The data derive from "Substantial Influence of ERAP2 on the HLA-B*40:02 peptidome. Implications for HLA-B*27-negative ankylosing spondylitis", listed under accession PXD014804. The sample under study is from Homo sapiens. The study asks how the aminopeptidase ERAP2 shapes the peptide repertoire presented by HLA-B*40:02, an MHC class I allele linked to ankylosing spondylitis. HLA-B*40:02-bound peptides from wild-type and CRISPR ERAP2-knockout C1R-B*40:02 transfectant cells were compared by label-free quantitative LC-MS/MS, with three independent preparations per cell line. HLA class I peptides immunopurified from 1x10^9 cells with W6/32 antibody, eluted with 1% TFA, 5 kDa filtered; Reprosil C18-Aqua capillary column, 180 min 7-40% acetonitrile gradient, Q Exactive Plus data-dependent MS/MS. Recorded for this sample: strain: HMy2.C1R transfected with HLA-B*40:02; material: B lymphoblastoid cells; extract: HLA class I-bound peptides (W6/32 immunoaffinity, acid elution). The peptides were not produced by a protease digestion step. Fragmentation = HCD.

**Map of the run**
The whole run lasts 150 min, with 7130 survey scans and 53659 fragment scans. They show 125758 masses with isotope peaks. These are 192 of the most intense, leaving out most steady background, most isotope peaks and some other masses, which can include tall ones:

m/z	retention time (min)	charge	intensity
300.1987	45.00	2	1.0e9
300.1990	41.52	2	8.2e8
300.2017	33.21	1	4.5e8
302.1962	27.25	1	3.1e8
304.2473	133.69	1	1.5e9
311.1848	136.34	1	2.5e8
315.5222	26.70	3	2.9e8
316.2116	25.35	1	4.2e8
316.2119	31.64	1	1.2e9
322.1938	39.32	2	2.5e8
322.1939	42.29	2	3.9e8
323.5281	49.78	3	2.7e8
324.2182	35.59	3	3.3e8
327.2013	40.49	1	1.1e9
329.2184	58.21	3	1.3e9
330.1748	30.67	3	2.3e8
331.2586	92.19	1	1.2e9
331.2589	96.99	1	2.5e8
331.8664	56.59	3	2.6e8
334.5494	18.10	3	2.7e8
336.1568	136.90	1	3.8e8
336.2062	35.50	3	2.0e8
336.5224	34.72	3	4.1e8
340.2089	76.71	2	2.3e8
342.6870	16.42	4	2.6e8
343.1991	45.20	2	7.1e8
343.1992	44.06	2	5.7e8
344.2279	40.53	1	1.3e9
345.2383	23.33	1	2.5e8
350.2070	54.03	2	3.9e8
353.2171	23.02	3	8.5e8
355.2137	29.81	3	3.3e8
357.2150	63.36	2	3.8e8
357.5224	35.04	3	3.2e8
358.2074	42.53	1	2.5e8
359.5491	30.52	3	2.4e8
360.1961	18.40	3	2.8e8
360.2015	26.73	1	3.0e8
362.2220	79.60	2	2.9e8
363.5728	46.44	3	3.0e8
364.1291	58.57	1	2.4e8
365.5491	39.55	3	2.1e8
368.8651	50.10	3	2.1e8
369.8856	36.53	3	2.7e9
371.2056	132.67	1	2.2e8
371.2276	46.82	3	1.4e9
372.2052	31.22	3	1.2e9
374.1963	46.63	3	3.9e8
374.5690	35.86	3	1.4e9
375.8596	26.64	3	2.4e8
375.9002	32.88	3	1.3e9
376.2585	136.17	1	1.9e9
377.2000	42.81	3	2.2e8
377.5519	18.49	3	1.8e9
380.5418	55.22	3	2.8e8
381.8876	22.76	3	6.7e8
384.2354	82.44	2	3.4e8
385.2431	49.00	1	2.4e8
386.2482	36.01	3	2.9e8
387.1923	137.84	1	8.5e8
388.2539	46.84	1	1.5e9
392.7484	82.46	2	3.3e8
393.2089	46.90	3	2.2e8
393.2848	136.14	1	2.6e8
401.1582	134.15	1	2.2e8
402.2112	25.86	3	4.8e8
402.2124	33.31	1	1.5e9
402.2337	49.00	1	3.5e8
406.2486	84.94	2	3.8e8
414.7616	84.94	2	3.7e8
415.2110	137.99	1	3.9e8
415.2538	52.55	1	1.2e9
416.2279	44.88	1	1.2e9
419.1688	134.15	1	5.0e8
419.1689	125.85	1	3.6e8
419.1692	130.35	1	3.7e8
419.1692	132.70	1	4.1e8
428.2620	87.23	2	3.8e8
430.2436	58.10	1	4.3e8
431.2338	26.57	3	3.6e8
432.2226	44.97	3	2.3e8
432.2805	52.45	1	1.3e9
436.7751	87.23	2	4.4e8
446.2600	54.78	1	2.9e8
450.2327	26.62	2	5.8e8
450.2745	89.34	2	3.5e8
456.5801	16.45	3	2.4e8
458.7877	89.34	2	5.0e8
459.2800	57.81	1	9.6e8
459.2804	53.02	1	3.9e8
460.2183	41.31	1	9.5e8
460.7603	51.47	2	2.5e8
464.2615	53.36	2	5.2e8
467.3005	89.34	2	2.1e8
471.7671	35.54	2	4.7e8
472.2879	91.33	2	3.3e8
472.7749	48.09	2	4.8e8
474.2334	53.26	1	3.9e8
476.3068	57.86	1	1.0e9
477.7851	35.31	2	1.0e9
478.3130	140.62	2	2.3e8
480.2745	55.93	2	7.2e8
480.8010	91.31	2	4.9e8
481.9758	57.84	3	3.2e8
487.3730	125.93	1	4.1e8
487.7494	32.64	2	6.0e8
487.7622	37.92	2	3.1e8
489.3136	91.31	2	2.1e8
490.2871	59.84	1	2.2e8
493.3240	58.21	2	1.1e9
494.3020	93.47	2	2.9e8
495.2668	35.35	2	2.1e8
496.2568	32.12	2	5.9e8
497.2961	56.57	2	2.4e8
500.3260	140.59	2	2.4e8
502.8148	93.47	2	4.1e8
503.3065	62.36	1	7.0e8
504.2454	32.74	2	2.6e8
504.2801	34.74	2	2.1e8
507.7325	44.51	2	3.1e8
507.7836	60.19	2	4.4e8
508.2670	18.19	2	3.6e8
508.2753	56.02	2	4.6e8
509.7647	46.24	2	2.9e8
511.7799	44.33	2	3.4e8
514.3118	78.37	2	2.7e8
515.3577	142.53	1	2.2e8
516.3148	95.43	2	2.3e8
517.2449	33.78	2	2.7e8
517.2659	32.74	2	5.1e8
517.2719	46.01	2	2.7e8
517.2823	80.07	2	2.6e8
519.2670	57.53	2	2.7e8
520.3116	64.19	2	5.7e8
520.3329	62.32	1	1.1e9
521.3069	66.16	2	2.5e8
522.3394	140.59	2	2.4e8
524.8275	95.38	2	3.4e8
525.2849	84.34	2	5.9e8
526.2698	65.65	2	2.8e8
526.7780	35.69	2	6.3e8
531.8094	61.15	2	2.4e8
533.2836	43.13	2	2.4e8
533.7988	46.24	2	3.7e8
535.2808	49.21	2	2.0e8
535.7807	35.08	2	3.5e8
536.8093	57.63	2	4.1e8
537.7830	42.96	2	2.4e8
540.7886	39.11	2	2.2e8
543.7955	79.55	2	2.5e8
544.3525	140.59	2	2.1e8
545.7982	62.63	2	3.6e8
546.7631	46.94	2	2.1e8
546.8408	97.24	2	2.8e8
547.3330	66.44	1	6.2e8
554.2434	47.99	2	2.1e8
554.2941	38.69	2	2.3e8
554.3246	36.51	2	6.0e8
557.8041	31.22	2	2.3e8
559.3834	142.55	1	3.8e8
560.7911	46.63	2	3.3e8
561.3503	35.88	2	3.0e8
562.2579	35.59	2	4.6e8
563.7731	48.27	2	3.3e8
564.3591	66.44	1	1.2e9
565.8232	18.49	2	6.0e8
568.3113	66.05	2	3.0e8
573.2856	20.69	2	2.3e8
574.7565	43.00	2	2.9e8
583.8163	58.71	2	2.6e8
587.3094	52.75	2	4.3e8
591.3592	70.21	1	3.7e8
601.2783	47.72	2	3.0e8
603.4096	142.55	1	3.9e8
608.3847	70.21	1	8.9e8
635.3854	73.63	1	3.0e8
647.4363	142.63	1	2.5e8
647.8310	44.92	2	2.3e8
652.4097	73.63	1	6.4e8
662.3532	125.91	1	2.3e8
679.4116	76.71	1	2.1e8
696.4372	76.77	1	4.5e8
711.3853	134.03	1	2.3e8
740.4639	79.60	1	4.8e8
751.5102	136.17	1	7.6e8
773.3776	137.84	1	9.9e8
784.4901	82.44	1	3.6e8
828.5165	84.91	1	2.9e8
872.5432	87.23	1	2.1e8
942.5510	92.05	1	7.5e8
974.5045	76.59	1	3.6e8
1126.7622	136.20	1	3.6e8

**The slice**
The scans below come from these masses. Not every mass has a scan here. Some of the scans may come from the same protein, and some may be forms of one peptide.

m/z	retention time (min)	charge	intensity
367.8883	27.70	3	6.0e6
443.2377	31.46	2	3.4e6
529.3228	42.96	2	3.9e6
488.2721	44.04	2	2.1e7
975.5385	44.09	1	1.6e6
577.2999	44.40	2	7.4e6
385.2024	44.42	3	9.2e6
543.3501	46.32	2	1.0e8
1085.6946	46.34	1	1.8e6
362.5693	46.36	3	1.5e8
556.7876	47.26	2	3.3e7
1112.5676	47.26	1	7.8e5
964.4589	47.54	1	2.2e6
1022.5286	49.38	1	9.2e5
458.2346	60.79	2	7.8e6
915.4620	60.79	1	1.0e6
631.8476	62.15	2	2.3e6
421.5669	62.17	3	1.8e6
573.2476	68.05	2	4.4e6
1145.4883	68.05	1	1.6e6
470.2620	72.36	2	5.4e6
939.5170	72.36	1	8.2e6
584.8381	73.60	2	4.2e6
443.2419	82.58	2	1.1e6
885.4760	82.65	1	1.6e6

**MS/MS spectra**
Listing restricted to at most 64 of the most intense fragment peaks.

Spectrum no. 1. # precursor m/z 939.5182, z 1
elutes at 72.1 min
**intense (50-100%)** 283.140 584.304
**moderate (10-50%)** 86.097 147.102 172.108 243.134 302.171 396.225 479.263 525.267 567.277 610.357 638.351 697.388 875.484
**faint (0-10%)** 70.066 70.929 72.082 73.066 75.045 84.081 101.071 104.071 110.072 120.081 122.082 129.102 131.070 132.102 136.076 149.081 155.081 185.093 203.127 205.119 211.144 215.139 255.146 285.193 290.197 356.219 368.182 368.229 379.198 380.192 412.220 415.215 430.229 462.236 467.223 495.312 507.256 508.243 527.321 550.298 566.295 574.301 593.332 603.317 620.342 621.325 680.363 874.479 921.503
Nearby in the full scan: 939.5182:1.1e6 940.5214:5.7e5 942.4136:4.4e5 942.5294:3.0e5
Proposed peptides:
  LELPGQPSV: 0.99
Protein: Protein SON (SON, P18583)
Peak identities:
70.066	Imm-P
72.082	Imm-V
86.097	Imm-L/I
101.071	Imm-Q
155.081	int. PG
185.093	int. PS
205.119	y2+
211.144	int. LP
215.139	a2+
243.134	b2+
283.140	int. PGQ
302.171	y3+
356.219	b3+
380.192	int. PGQP
396.225	int. LPGQ
412.220	y4-H2O+
430.229	y4+
467.223	int. PGQPS
566.295	y6-H2O+
567.277	y6-NH3+
584.304	y6+
610.357	a6+
620.342	b6-H2O+
621.325	b6-NH3+
638.351	b6+
680.363	y7-NH3+
697.388	y7+
921.503	prec-H2O+

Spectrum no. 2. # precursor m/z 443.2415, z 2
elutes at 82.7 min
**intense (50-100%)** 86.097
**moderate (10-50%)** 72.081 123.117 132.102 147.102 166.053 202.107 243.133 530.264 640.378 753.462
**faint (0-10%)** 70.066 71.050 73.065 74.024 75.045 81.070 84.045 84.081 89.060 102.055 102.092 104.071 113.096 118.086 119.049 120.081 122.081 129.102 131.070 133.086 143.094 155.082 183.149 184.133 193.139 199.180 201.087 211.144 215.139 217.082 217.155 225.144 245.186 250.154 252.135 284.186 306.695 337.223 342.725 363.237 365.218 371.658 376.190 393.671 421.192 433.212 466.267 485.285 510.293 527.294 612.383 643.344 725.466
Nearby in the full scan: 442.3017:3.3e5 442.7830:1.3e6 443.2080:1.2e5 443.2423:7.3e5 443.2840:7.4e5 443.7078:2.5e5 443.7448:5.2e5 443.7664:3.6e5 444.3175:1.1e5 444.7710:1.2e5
Proposed peptides:
  LELPGPLM[Oxidation]: 0.99
Protein: Protein SON (SON, P18583)
Peak identities:
70.066	Imm-P
84.045	Imm-E-H2O
86.097	Imm-L/I
102.055	Imm-E
166.053	y1+
215.139	a2+
243.133	b2+
252.135	int. PGP
365.218	int. LPGP
376.190	y3+
433.212	y4+
466.267	y5-CH4SO+
510.293	b5+
530.264	y5+
643.344	y6+

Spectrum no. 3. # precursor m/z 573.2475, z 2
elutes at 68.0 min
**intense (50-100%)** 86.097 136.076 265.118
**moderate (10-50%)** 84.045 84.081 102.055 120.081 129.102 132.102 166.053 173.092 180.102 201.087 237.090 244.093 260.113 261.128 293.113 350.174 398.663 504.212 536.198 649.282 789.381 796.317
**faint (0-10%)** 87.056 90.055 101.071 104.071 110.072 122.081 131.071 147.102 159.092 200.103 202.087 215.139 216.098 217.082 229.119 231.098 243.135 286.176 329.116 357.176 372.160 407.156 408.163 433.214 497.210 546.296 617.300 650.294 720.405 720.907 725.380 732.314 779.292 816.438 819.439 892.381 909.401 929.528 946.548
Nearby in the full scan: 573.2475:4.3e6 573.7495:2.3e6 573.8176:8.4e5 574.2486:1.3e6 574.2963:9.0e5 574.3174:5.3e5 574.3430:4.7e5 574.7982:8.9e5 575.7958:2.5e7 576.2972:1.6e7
Proposed peptides:
  YENELM[Oxidation]LMS: 0.99
Protein: Coatomer subunit zeta-2 (COPZ2, Q9P299)
Peak identities:
84.045	Imm-E-H2O
86.097	Imm-L/I
87.056	Imm-N
102.055	Imm-E
136.076	Imm-Y
215.139	int. EL-CO
216.098	int. EN-CO
237.090	y2+
243.135	int. EL
244.093	int. EN
261.128	int. LM[Oxidation]
265.118	a2+
293.113	b2+
350.174	y3+
357.176	int. NEL
407.156	b3+
433.214	y4-CH4SO+
497.210	y4+
504.212	int. NELM[Oxidation]
536.198	b4+
546.296	y5-CH4SO+
649.282	b5+
732.314	b6-CH4SO+
779.292	b6-NH3+
789.381	y7-CH4SO+
796.317	b6+
892.381	b7-NH3+
909.401	b7+

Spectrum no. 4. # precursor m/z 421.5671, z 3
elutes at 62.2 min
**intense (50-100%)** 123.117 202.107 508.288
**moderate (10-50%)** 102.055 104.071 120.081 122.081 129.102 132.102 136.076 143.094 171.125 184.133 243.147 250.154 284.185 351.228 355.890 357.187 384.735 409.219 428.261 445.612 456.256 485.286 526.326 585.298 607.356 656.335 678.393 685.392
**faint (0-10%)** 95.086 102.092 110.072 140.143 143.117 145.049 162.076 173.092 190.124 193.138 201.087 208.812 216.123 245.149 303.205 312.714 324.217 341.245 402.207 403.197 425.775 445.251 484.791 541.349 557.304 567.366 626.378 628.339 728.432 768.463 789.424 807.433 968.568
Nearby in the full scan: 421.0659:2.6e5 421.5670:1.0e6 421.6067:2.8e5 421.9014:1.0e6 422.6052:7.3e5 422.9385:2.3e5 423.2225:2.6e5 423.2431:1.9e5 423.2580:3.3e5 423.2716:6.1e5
Proposed peptides:
  REAVEAVVRSF: 0.99
Protein: LIX1-like protein (LIX1L, Q8IVB5)
Peak identities:
102.055	Imm-E
120.081	Imm-F
357.187	b3+
409.219	y3+
428.261	a4+
456.256	b4+
508.288	y4+
557.304	a5+
585.298	b5+
607.356	y5+
628.339	a6+
656.335	b6+
678.393	y6+
789.424	y7-H2O+
807.433	y7+

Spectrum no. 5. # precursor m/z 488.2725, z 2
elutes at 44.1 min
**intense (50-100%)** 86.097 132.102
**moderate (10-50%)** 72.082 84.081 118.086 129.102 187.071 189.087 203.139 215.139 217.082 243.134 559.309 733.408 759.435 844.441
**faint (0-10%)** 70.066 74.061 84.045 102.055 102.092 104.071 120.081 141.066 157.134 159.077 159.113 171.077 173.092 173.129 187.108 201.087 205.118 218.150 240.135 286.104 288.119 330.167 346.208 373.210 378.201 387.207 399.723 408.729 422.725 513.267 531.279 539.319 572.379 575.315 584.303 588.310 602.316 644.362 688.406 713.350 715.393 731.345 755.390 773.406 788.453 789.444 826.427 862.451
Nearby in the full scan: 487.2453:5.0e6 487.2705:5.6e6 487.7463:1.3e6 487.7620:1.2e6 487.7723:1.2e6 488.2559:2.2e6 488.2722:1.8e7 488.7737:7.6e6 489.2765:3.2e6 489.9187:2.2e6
Proposed peptides:
  IEKSVSEAL: 0.99
Protein: LIX1-like protein (LIX1L, Q8IVB5)
Peak identities:
72.082	Imm-V
84.045	Imm-E-H2O
84.081	Imm-K-NH3
86.097	Imm-L/I
102.055	Imm-E
132.102	y1+
159.113	int. SV-CO
173.092	int. EA-CO
187.108	int. SV
189.087	int. SE-CO
201.087	int. EA
203.139	y2+
215.139	a2+
217.082	int. SE
243.134	b2+
288.119	int. SEA
378.201	b7-H2O++
387.207	b7++
422.725	b8++
539.319	b5-H2O+
644.362	b6+
715.393	y7-H2O+
733.408	y7+
755.390	b7-H2O+
773.406	b7+
826.427	b8-H2O+
844.441	b8+
862.451	y8+

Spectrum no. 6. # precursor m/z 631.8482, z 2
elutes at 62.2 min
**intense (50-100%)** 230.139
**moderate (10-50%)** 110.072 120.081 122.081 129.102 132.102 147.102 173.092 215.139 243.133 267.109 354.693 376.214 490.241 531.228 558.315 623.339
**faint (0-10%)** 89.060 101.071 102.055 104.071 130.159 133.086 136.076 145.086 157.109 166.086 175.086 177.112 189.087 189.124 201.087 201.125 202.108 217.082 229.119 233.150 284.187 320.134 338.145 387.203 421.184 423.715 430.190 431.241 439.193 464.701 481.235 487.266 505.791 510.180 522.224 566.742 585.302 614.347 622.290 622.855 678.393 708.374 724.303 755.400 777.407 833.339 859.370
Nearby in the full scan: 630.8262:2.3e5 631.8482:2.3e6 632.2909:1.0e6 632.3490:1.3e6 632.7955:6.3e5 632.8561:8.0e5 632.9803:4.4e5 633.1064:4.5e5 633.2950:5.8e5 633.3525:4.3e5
Proposed peptides:
  REAVEAVVRSF: 0.90
Protein: LIX1-like protein (LIX1L, Q8IVB5)
Peak identities:
102.055	Imm-E
120.081	Imm-F
166.086	y1+
505.791	b9++
585.302	b5+
623.339	prec-NH3++
678.393	y6+
755.400	b7+

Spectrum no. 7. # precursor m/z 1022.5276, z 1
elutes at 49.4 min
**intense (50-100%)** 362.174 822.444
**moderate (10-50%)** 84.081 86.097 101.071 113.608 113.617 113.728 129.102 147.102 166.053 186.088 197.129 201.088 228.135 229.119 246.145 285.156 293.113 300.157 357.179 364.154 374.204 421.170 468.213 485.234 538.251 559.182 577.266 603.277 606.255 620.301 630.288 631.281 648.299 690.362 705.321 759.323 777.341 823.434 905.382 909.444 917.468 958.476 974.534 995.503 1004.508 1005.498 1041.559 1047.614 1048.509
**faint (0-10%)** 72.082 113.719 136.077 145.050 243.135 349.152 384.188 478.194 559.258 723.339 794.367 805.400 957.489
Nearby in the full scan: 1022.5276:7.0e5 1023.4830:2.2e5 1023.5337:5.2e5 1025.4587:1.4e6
Proposed peptides:
  IENQYRSL: 0.90
Protein: Spectrin alpha chain, erythrocytic 1 (SPTA1, P02549)
Peak identities:
86.097	Imm-L/I
101.071	Imm-Q
136.077	Imm-Y
243.135	b2+
357.179	b3+
468.213	b4-NH3+
485.234	b4+
620.301	a5+
630.288	b5-H2O+
648.299	b5+
909.444	y7+
1004.508	prec-H2O+
1005.498	prec-NH3+

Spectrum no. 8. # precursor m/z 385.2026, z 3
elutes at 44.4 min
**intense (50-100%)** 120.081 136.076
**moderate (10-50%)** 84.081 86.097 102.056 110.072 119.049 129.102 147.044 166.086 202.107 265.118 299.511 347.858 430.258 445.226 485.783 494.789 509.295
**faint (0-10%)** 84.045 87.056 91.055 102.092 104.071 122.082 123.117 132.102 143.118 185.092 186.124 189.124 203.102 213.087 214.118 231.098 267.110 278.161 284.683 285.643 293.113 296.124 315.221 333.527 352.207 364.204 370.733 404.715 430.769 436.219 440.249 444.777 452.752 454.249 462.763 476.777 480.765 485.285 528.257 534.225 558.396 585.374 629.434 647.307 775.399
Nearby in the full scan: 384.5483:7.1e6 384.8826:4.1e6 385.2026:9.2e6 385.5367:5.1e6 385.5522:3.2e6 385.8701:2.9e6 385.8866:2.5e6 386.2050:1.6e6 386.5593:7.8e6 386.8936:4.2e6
Proposed peptides:
  M[Oxidation]EKEIKNVF: 0.99
Protein: Sentrin-specific protease 1 (SENP1, Q9P0U3)
Peak identities:
84.045	Imm-E-H2O
84.081	Imm-K-NH3
86.097	Imm-L/I
87.056	Imm-N
102.056	Imm-E
120.081	Imm-F
166.086	y1+
213.087	b2-CH4SO+
430.258	y7-H2O++
436.219	b7-H2O++
445.226	b7++
534.225	b4+
647.307	b5+
775.399	b6+

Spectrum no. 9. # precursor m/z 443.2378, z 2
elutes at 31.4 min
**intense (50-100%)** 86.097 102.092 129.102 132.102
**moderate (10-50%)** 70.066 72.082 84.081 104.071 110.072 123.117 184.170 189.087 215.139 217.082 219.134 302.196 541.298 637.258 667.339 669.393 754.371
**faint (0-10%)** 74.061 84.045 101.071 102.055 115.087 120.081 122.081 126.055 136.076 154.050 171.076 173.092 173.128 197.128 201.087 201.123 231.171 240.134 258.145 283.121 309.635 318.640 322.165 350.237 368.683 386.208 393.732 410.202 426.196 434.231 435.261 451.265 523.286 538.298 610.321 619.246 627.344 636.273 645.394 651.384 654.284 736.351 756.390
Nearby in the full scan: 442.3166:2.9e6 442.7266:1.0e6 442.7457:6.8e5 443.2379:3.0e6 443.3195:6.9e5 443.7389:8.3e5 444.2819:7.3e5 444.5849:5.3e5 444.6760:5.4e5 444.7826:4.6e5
Proposed peptides:
  SEKPPAGSI: 0.99
Protein: Ribosomal RNA processing protein 1 homolog A (RRP1, P56182)
Peak identities:
70.066	Imm-P
84.045	Imm-E-H2O
84.081	Imm-K-NH3
86.097	Imm-L/I
102.055	Imm-E
132.102	y1+
189.087	a2+
201.123	y2-H2O+
217.082	b2+
219.134	y2+
258.145	y3-H2O+
368.683	b8-H2O++
410.202	int. PPAGS
434.231	prec-H2O++
523.286	y6-H2O+
541.298	y6+
610.321	b6+
651.384	y7-H2O+
667.339	b7+
669.393	y7+
754.371	b8+

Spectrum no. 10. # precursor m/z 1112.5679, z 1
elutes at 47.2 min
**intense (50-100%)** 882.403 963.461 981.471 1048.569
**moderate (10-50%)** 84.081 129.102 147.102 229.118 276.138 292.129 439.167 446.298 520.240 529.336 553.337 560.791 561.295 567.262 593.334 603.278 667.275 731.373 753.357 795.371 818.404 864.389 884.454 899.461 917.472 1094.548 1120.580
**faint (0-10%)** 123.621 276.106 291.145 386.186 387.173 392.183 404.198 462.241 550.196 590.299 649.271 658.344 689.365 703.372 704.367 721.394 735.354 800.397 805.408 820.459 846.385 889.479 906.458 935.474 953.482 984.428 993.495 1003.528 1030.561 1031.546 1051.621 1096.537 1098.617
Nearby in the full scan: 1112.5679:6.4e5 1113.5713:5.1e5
Proposed peptides:
  VEYQM[Oxidation]KSVL: 0.99
Protein: Protein SON (SON, P18583)
Peak identities:
84.081	Imm-K-NH3
229.118	b2+
276.138	int. M[Oxidation]K
292.129	int. YQ
392.183	b3+
404.198	int. QM[Oxidation]K
439.167	int. YQM[Oxidation]
446.298	y4+
462.241	int. M[Oxidation]KSV
520.240	b4+
529.336	y5-CH4SO+
567.262	int. YQM[Oxidation]K
593.334	y5+
603.278	b5-CH4SO+
649.271	b5-H2O+
667.275	b5+
704.367	y6-NH3+
721.394	y6+
731.373	b6-CH4SO+
795.371	b6+
818.404	b7-CH4SO+
820.459	y7-CH4SO+
864.389	b7-H2O+
882.403	b7+
884.454	y7+
917.472	b8-CH4SO+
953.482	a8+
963.461	b8-H2O+
981.471	b8+
1048.569	prec-CH4SO+
1094.548	prec-H2O+

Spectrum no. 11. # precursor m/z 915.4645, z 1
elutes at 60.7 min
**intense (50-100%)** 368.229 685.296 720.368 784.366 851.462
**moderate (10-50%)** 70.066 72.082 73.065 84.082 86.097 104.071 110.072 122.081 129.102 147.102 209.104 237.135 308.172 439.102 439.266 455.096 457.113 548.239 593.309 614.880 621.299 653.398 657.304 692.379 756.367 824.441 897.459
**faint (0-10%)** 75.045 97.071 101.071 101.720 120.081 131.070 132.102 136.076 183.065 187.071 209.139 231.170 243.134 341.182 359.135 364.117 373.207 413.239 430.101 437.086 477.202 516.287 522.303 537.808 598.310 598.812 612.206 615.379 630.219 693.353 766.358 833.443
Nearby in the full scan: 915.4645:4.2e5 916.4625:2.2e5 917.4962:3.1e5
Proposed peptides:
  M[Oxidation]DTLAHVL: 0.99
Protein: DNA-directed RNA polymerase II subunit RPB2 (POLR2B, P30876)
Peak identities:
72.082	Imm-V
86.097	Imm-L/I
110.072	Imm-H
132.102	y1+
231.170	y2+
308.172	int. AHV
364.117	b3+
368.229	y3+
439.266	y4+
477.202	b4+
548.239	b5+
621.299	b6-CH4SO+
653.398	y6+
657.304	a6+
685.296	b6+
720.368	b7-CH4SO+
756.367	a7+
766.358	b7-H2O+
784.366	b7+
851.462	prec-CH4SO+

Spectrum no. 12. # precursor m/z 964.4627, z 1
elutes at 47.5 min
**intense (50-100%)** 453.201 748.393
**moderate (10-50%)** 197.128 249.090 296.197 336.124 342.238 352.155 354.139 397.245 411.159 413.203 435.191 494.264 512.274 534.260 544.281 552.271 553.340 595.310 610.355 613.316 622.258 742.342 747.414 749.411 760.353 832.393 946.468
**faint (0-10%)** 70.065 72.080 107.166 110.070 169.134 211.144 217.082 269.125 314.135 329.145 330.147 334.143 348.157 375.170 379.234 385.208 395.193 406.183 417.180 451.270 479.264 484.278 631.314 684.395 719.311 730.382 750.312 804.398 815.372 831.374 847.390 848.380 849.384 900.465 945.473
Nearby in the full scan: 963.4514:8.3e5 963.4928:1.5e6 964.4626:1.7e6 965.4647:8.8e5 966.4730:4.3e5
Proposed peptides:
  SEPVVTM[Oxidation]SV: 0.99
Protein: Protein SON (SON, P18583)
Peak identities:
70.065	Imm-P
72.080	Imm-V
169.134	int. PV-CO
197.128	int. PV
217.082	b2+
249.090	int. TM[Oxidation]
296.197	int. PVV
314.135	b3+
330.147	int. VTM[Oxidation]-H2O
334.143	y3-H2O+
336.124	int. TM[Oxidation]S
348.157	int. VTM[Oxidation]
352.155	y3+
385.208	a4+
395.193	b4-H2O+
397.245	int. PVVT
413.203	b4+
435.191	y4-H2O+
453.201	y4+
484.278	a5+
494.264	b5-H2O+
512.274	b5+
534.260	y5-H2O+
544.281	int. PVVTM[Oxidation]
552.271	y5+
595.310	b6-H2O+
613.316	b6+
631.314	int. PVVTM[Oxidation]S
684.395	y7-CH4SO+
730.382	y7-H2O+
742.342	b7-H2O+
748.393	y7+
760.353	b7+
847.390	b8+
900.465	prec-CH4SO+
946.468	prec-H2O+
Likely interfering peptide: SEHGPNPIL/1 at m/z 963.50, with y3+ 342.238, b3+ 354.139, b4+ 411.159, y6+ 610.355, b6+ 622.258, b7+ 719.311, y7+ 747.414, b8+ 832.393

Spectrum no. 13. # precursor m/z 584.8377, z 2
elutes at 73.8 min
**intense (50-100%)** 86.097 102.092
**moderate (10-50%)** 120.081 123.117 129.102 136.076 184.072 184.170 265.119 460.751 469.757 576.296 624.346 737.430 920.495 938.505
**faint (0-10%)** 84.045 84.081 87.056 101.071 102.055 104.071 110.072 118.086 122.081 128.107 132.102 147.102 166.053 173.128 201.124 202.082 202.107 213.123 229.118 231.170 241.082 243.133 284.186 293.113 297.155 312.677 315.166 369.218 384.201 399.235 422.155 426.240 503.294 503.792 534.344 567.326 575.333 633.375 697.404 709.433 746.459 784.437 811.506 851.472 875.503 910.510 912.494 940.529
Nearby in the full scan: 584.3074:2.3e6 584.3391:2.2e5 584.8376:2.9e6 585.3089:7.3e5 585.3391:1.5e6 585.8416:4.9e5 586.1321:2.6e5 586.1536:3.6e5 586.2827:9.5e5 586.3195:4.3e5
Proposed peptides:
  RELPAGINSIV: 0.99
Protein: DNA-directed RNA polymerase II subunit RPB2 (POLR2B, P30876)
Peak identities:
84.045	Imm-E-H2O
86.097	Imm-L/I
87.056	Imm-N
102.055	Imm-E
118.086	y1+
173.128	int. SI-CO
184.072	int. NS-H2O
201.124	int. SI
202.082	int. NS
231.170	y2+
243.133	int. EL
297.155	int. INS-H2O
312.677	b6++
315.166	int. INS
369.218	b7++
399.235	b3+
426.240	b8++
460.751	b9-H2O++
469.757	b9++
567.326	b5+
624.346	b6+
709.433	a7+
737.430	b7+
851.472	b8+
910.510	a9+
920.495	b9-H2O+
938.505	b9+
Likely interfering peptide: QEQSYFVRL/2 at m/z 585.30, with y1+ 132.102, y4+ 534.344, y5+ 697.404, y6+ 784.437, y7+ 912.494

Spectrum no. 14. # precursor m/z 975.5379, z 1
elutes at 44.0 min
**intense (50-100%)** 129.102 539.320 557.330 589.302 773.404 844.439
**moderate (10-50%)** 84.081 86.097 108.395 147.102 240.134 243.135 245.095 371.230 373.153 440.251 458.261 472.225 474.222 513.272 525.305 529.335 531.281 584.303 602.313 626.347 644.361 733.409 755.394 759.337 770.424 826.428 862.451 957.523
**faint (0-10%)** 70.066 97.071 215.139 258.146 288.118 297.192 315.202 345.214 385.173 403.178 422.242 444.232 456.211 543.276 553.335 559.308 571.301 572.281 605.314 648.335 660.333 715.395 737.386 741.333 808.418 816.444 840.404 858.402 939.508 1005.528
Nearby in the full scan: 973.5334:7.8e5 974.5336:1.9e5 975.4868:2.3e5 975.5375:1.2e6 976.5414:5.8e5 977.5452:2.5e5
The same neutral mass as scan 5, at another charge and at about the same time. The peaks in common include scan 5's b2+, b6+, b7+, b8+, y7+ and y8+.
Proposed peptides:
  IEKSVSEAL: 0.99
Protein: LIX1-like protein (LIX1L, Q8IVB5)
Peak identities:
84.081	Imm-K-NH3
86.097	Imm-L/I
215.139	a2+
240.134	int. EK-H2O
243.135	b2+
258.146	int. EK
288.118	int. SEA
297.192	int. KSV-H2O
315.202	int. KSV
371.230	b3+
440.251	b4-H2O+
458.261	b4+
529.335	a5+
539.320	b5-H2O+
557.330	b5+
605.314	y6+
626.347	b6-H2O+
644.361	b6+
715.395	y7-H2O+
733.409	y7+
755.394	b7-H2O+
773.404	b7+
816.444	a8+
826.428	b8-H2O+
844.439	b8+
862.451	y8+
957.523	prec-H2O+

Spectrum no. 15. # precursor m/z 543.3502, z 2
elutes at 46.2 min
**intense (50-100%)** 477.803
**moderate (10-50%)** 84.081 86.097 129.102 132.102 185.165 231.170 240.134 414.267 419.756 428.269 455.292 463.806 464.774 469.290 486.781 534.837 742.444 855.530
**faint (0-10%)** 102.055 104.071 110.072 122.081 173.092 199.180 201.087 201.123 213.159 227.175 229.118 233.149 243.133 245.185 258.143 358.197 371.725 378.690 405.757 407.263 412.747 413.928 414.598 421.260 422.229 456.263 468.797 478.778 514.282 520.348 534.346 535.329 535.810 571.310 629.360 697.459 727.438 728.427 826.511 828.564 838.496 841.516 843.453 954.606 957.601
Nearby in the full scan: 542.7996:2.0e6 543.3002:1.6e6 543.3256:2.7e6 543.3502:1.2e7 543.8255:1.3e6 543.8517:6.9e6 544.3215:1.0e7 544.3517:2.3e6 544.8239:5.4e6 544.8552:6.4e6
Proposed peptides:
  KEKKDILVL: 0.99
Protein: LIX1-like protein (LIX1L, Q8IVB5)
Peak identities:
84.081	Imm-K-NH3
86.097	Imm-L/I
102.055	Imm-E
132.102	y1+
199.180	int. IL-CO
201.123	int. DI-CO
213.159	y2-H2O+
227.175	int. IL
229.118	int. DI
231.170	y2+
240.134	b2-H2O+
258.143	b2+
371.725	b6++
419.756	b7-NH3++
428.269	b7++
468.797	b8-H2O++
469.290	b8-NH3++
477.803	b8++
534.346	prec-H2O++
534.837	prec-NH3++
629.360	b5+
742.444	b6+
828.564	y7+
838.496	b7-NH3+
855.530	b7+
954.606	b8+
957.601	y8+

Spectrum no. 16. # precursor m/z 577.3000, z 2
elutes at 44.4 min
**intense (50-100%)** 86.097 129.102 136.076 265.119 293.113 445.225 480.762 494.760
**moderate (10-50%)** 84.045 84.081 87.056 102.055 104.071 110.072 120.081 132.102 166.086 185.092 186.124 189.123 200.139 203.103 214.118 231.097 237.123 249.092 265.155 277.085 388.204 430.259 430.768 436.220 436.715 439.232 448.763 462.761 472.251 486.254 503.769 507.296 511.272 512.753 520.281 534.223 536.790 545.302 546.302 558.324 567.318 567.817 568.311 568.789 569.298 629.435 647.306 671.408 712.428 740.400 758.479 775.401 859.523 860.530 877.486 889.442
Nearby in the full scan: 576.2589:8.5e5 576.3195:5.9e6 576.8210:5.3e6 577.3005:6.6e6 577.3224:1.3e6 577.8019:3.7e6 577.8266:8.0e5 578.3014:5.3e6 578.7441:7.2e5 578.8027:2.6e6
Same neutral mass as scan 8, at another charge and at about the same time. The peaks in common include scan 8's b4+, b5+, b6+, b7++ and y1+.
Proposed peptides:
  M[Oxidation]EKEIKNVF: 0.99
Protein: Sentrin-specific protease 1 (SENP1, Q9P0U3)
Peak identities:
84.045	Imm-E-H2O
84.081	Imm-K-NH3
86.097	Imm-L/I
87.056	Imm-N
102.055	Imm-E
120.081	Imm-F
166.086	y1+
249.092	a2+
265.155	y2+
277.085	b2+
388.204	b6++
430.259	y7-H2O++
436.220	b7-H2O++
436.715	b7-NH3++
445.225	b7++
494.760	b8++
507.296	y4+
534.223	b4+
545.302	prec-CH4SO++
568.789	prec-NH3++
647.306	b5+
775.401	b6+
889.442	b7+

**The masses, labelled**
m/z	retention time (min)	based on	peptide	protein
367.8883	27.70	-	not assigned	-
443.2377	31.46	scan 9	SEKPPAGSI	RRP1
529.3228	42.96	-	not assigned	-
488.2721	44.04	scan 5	IEKSVSEAL	LIX1L
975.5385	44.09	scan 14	IEKSVSEAL	LIX1L
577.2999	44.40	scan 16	M[Oxidation]EKEIKNVF	SENP1
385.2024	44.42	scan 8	M[Oxidation]EKEIKNVF	SENP1
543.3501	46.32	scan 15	KEKKDILVL	LIX1L
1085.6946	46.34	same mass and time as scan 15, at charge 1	KEKKDILVL	LIX1L
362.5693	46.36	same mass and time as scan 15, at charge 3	KEKKDILVL	LIX1L
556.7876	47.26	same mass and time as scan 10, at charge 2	VEYQM[Oxidation]KSVL	SON
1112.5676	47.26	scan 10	VEYQM[Oxidation]KSVL	SON
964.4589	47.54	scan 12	SEPVVTM[Oxidation]SV	SON
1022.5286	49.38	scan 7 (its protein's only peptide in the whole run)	IENQYRSL	SPTA1 (rests on one peptide)
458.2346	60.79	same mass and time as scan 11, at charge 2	M[Oxidation]DTLAHVL	POLR2B
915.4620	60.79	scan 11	M[Oxidation]DTLAHVL	POLR2B
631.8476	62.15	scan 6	REAVEAVVRSF	LIX1L
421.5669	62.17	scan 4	REAVEAVVRSF	LIX1L
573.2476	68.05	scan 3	YENELM[Oxidation]LMS	COPZ2
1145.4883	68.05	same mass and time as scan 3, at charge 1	YENELM[Oxidation]LMS	COPZ2
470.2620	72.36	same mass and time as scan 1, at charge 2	LELPGQPSV	SON
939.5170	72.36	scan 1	LELPGQPSV	SON
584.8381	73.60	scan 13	RELPAGINSIV	POLR2B
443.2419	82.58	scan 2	LELPGPLM[Oxidation]	SON
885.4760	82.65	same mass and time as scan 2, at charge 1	LELPGPLM[Oxidation]	SON

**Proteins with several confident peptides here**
- Scans 1, 2, 10 and 12: 4 peptides of Protein SON (SON, P18583). These scans cover residues 260-276, 558-566 and 594-601 of its 2426 residues.
- Scans 4, 5, 6, 14 and 15: 3 peptides of LIX1-like protein (LIX1L, Q8IVB5). These scans cover residues 78-88, 187-195 and 316-324 of its 337 residues.
- Scans 11 and 13: 2 peptides of DNA-directed RNA polymerase II subunit RPB2 (POLR2B, P30876). These scans cover residues 744-751 and 770-780 of its 1174 residues.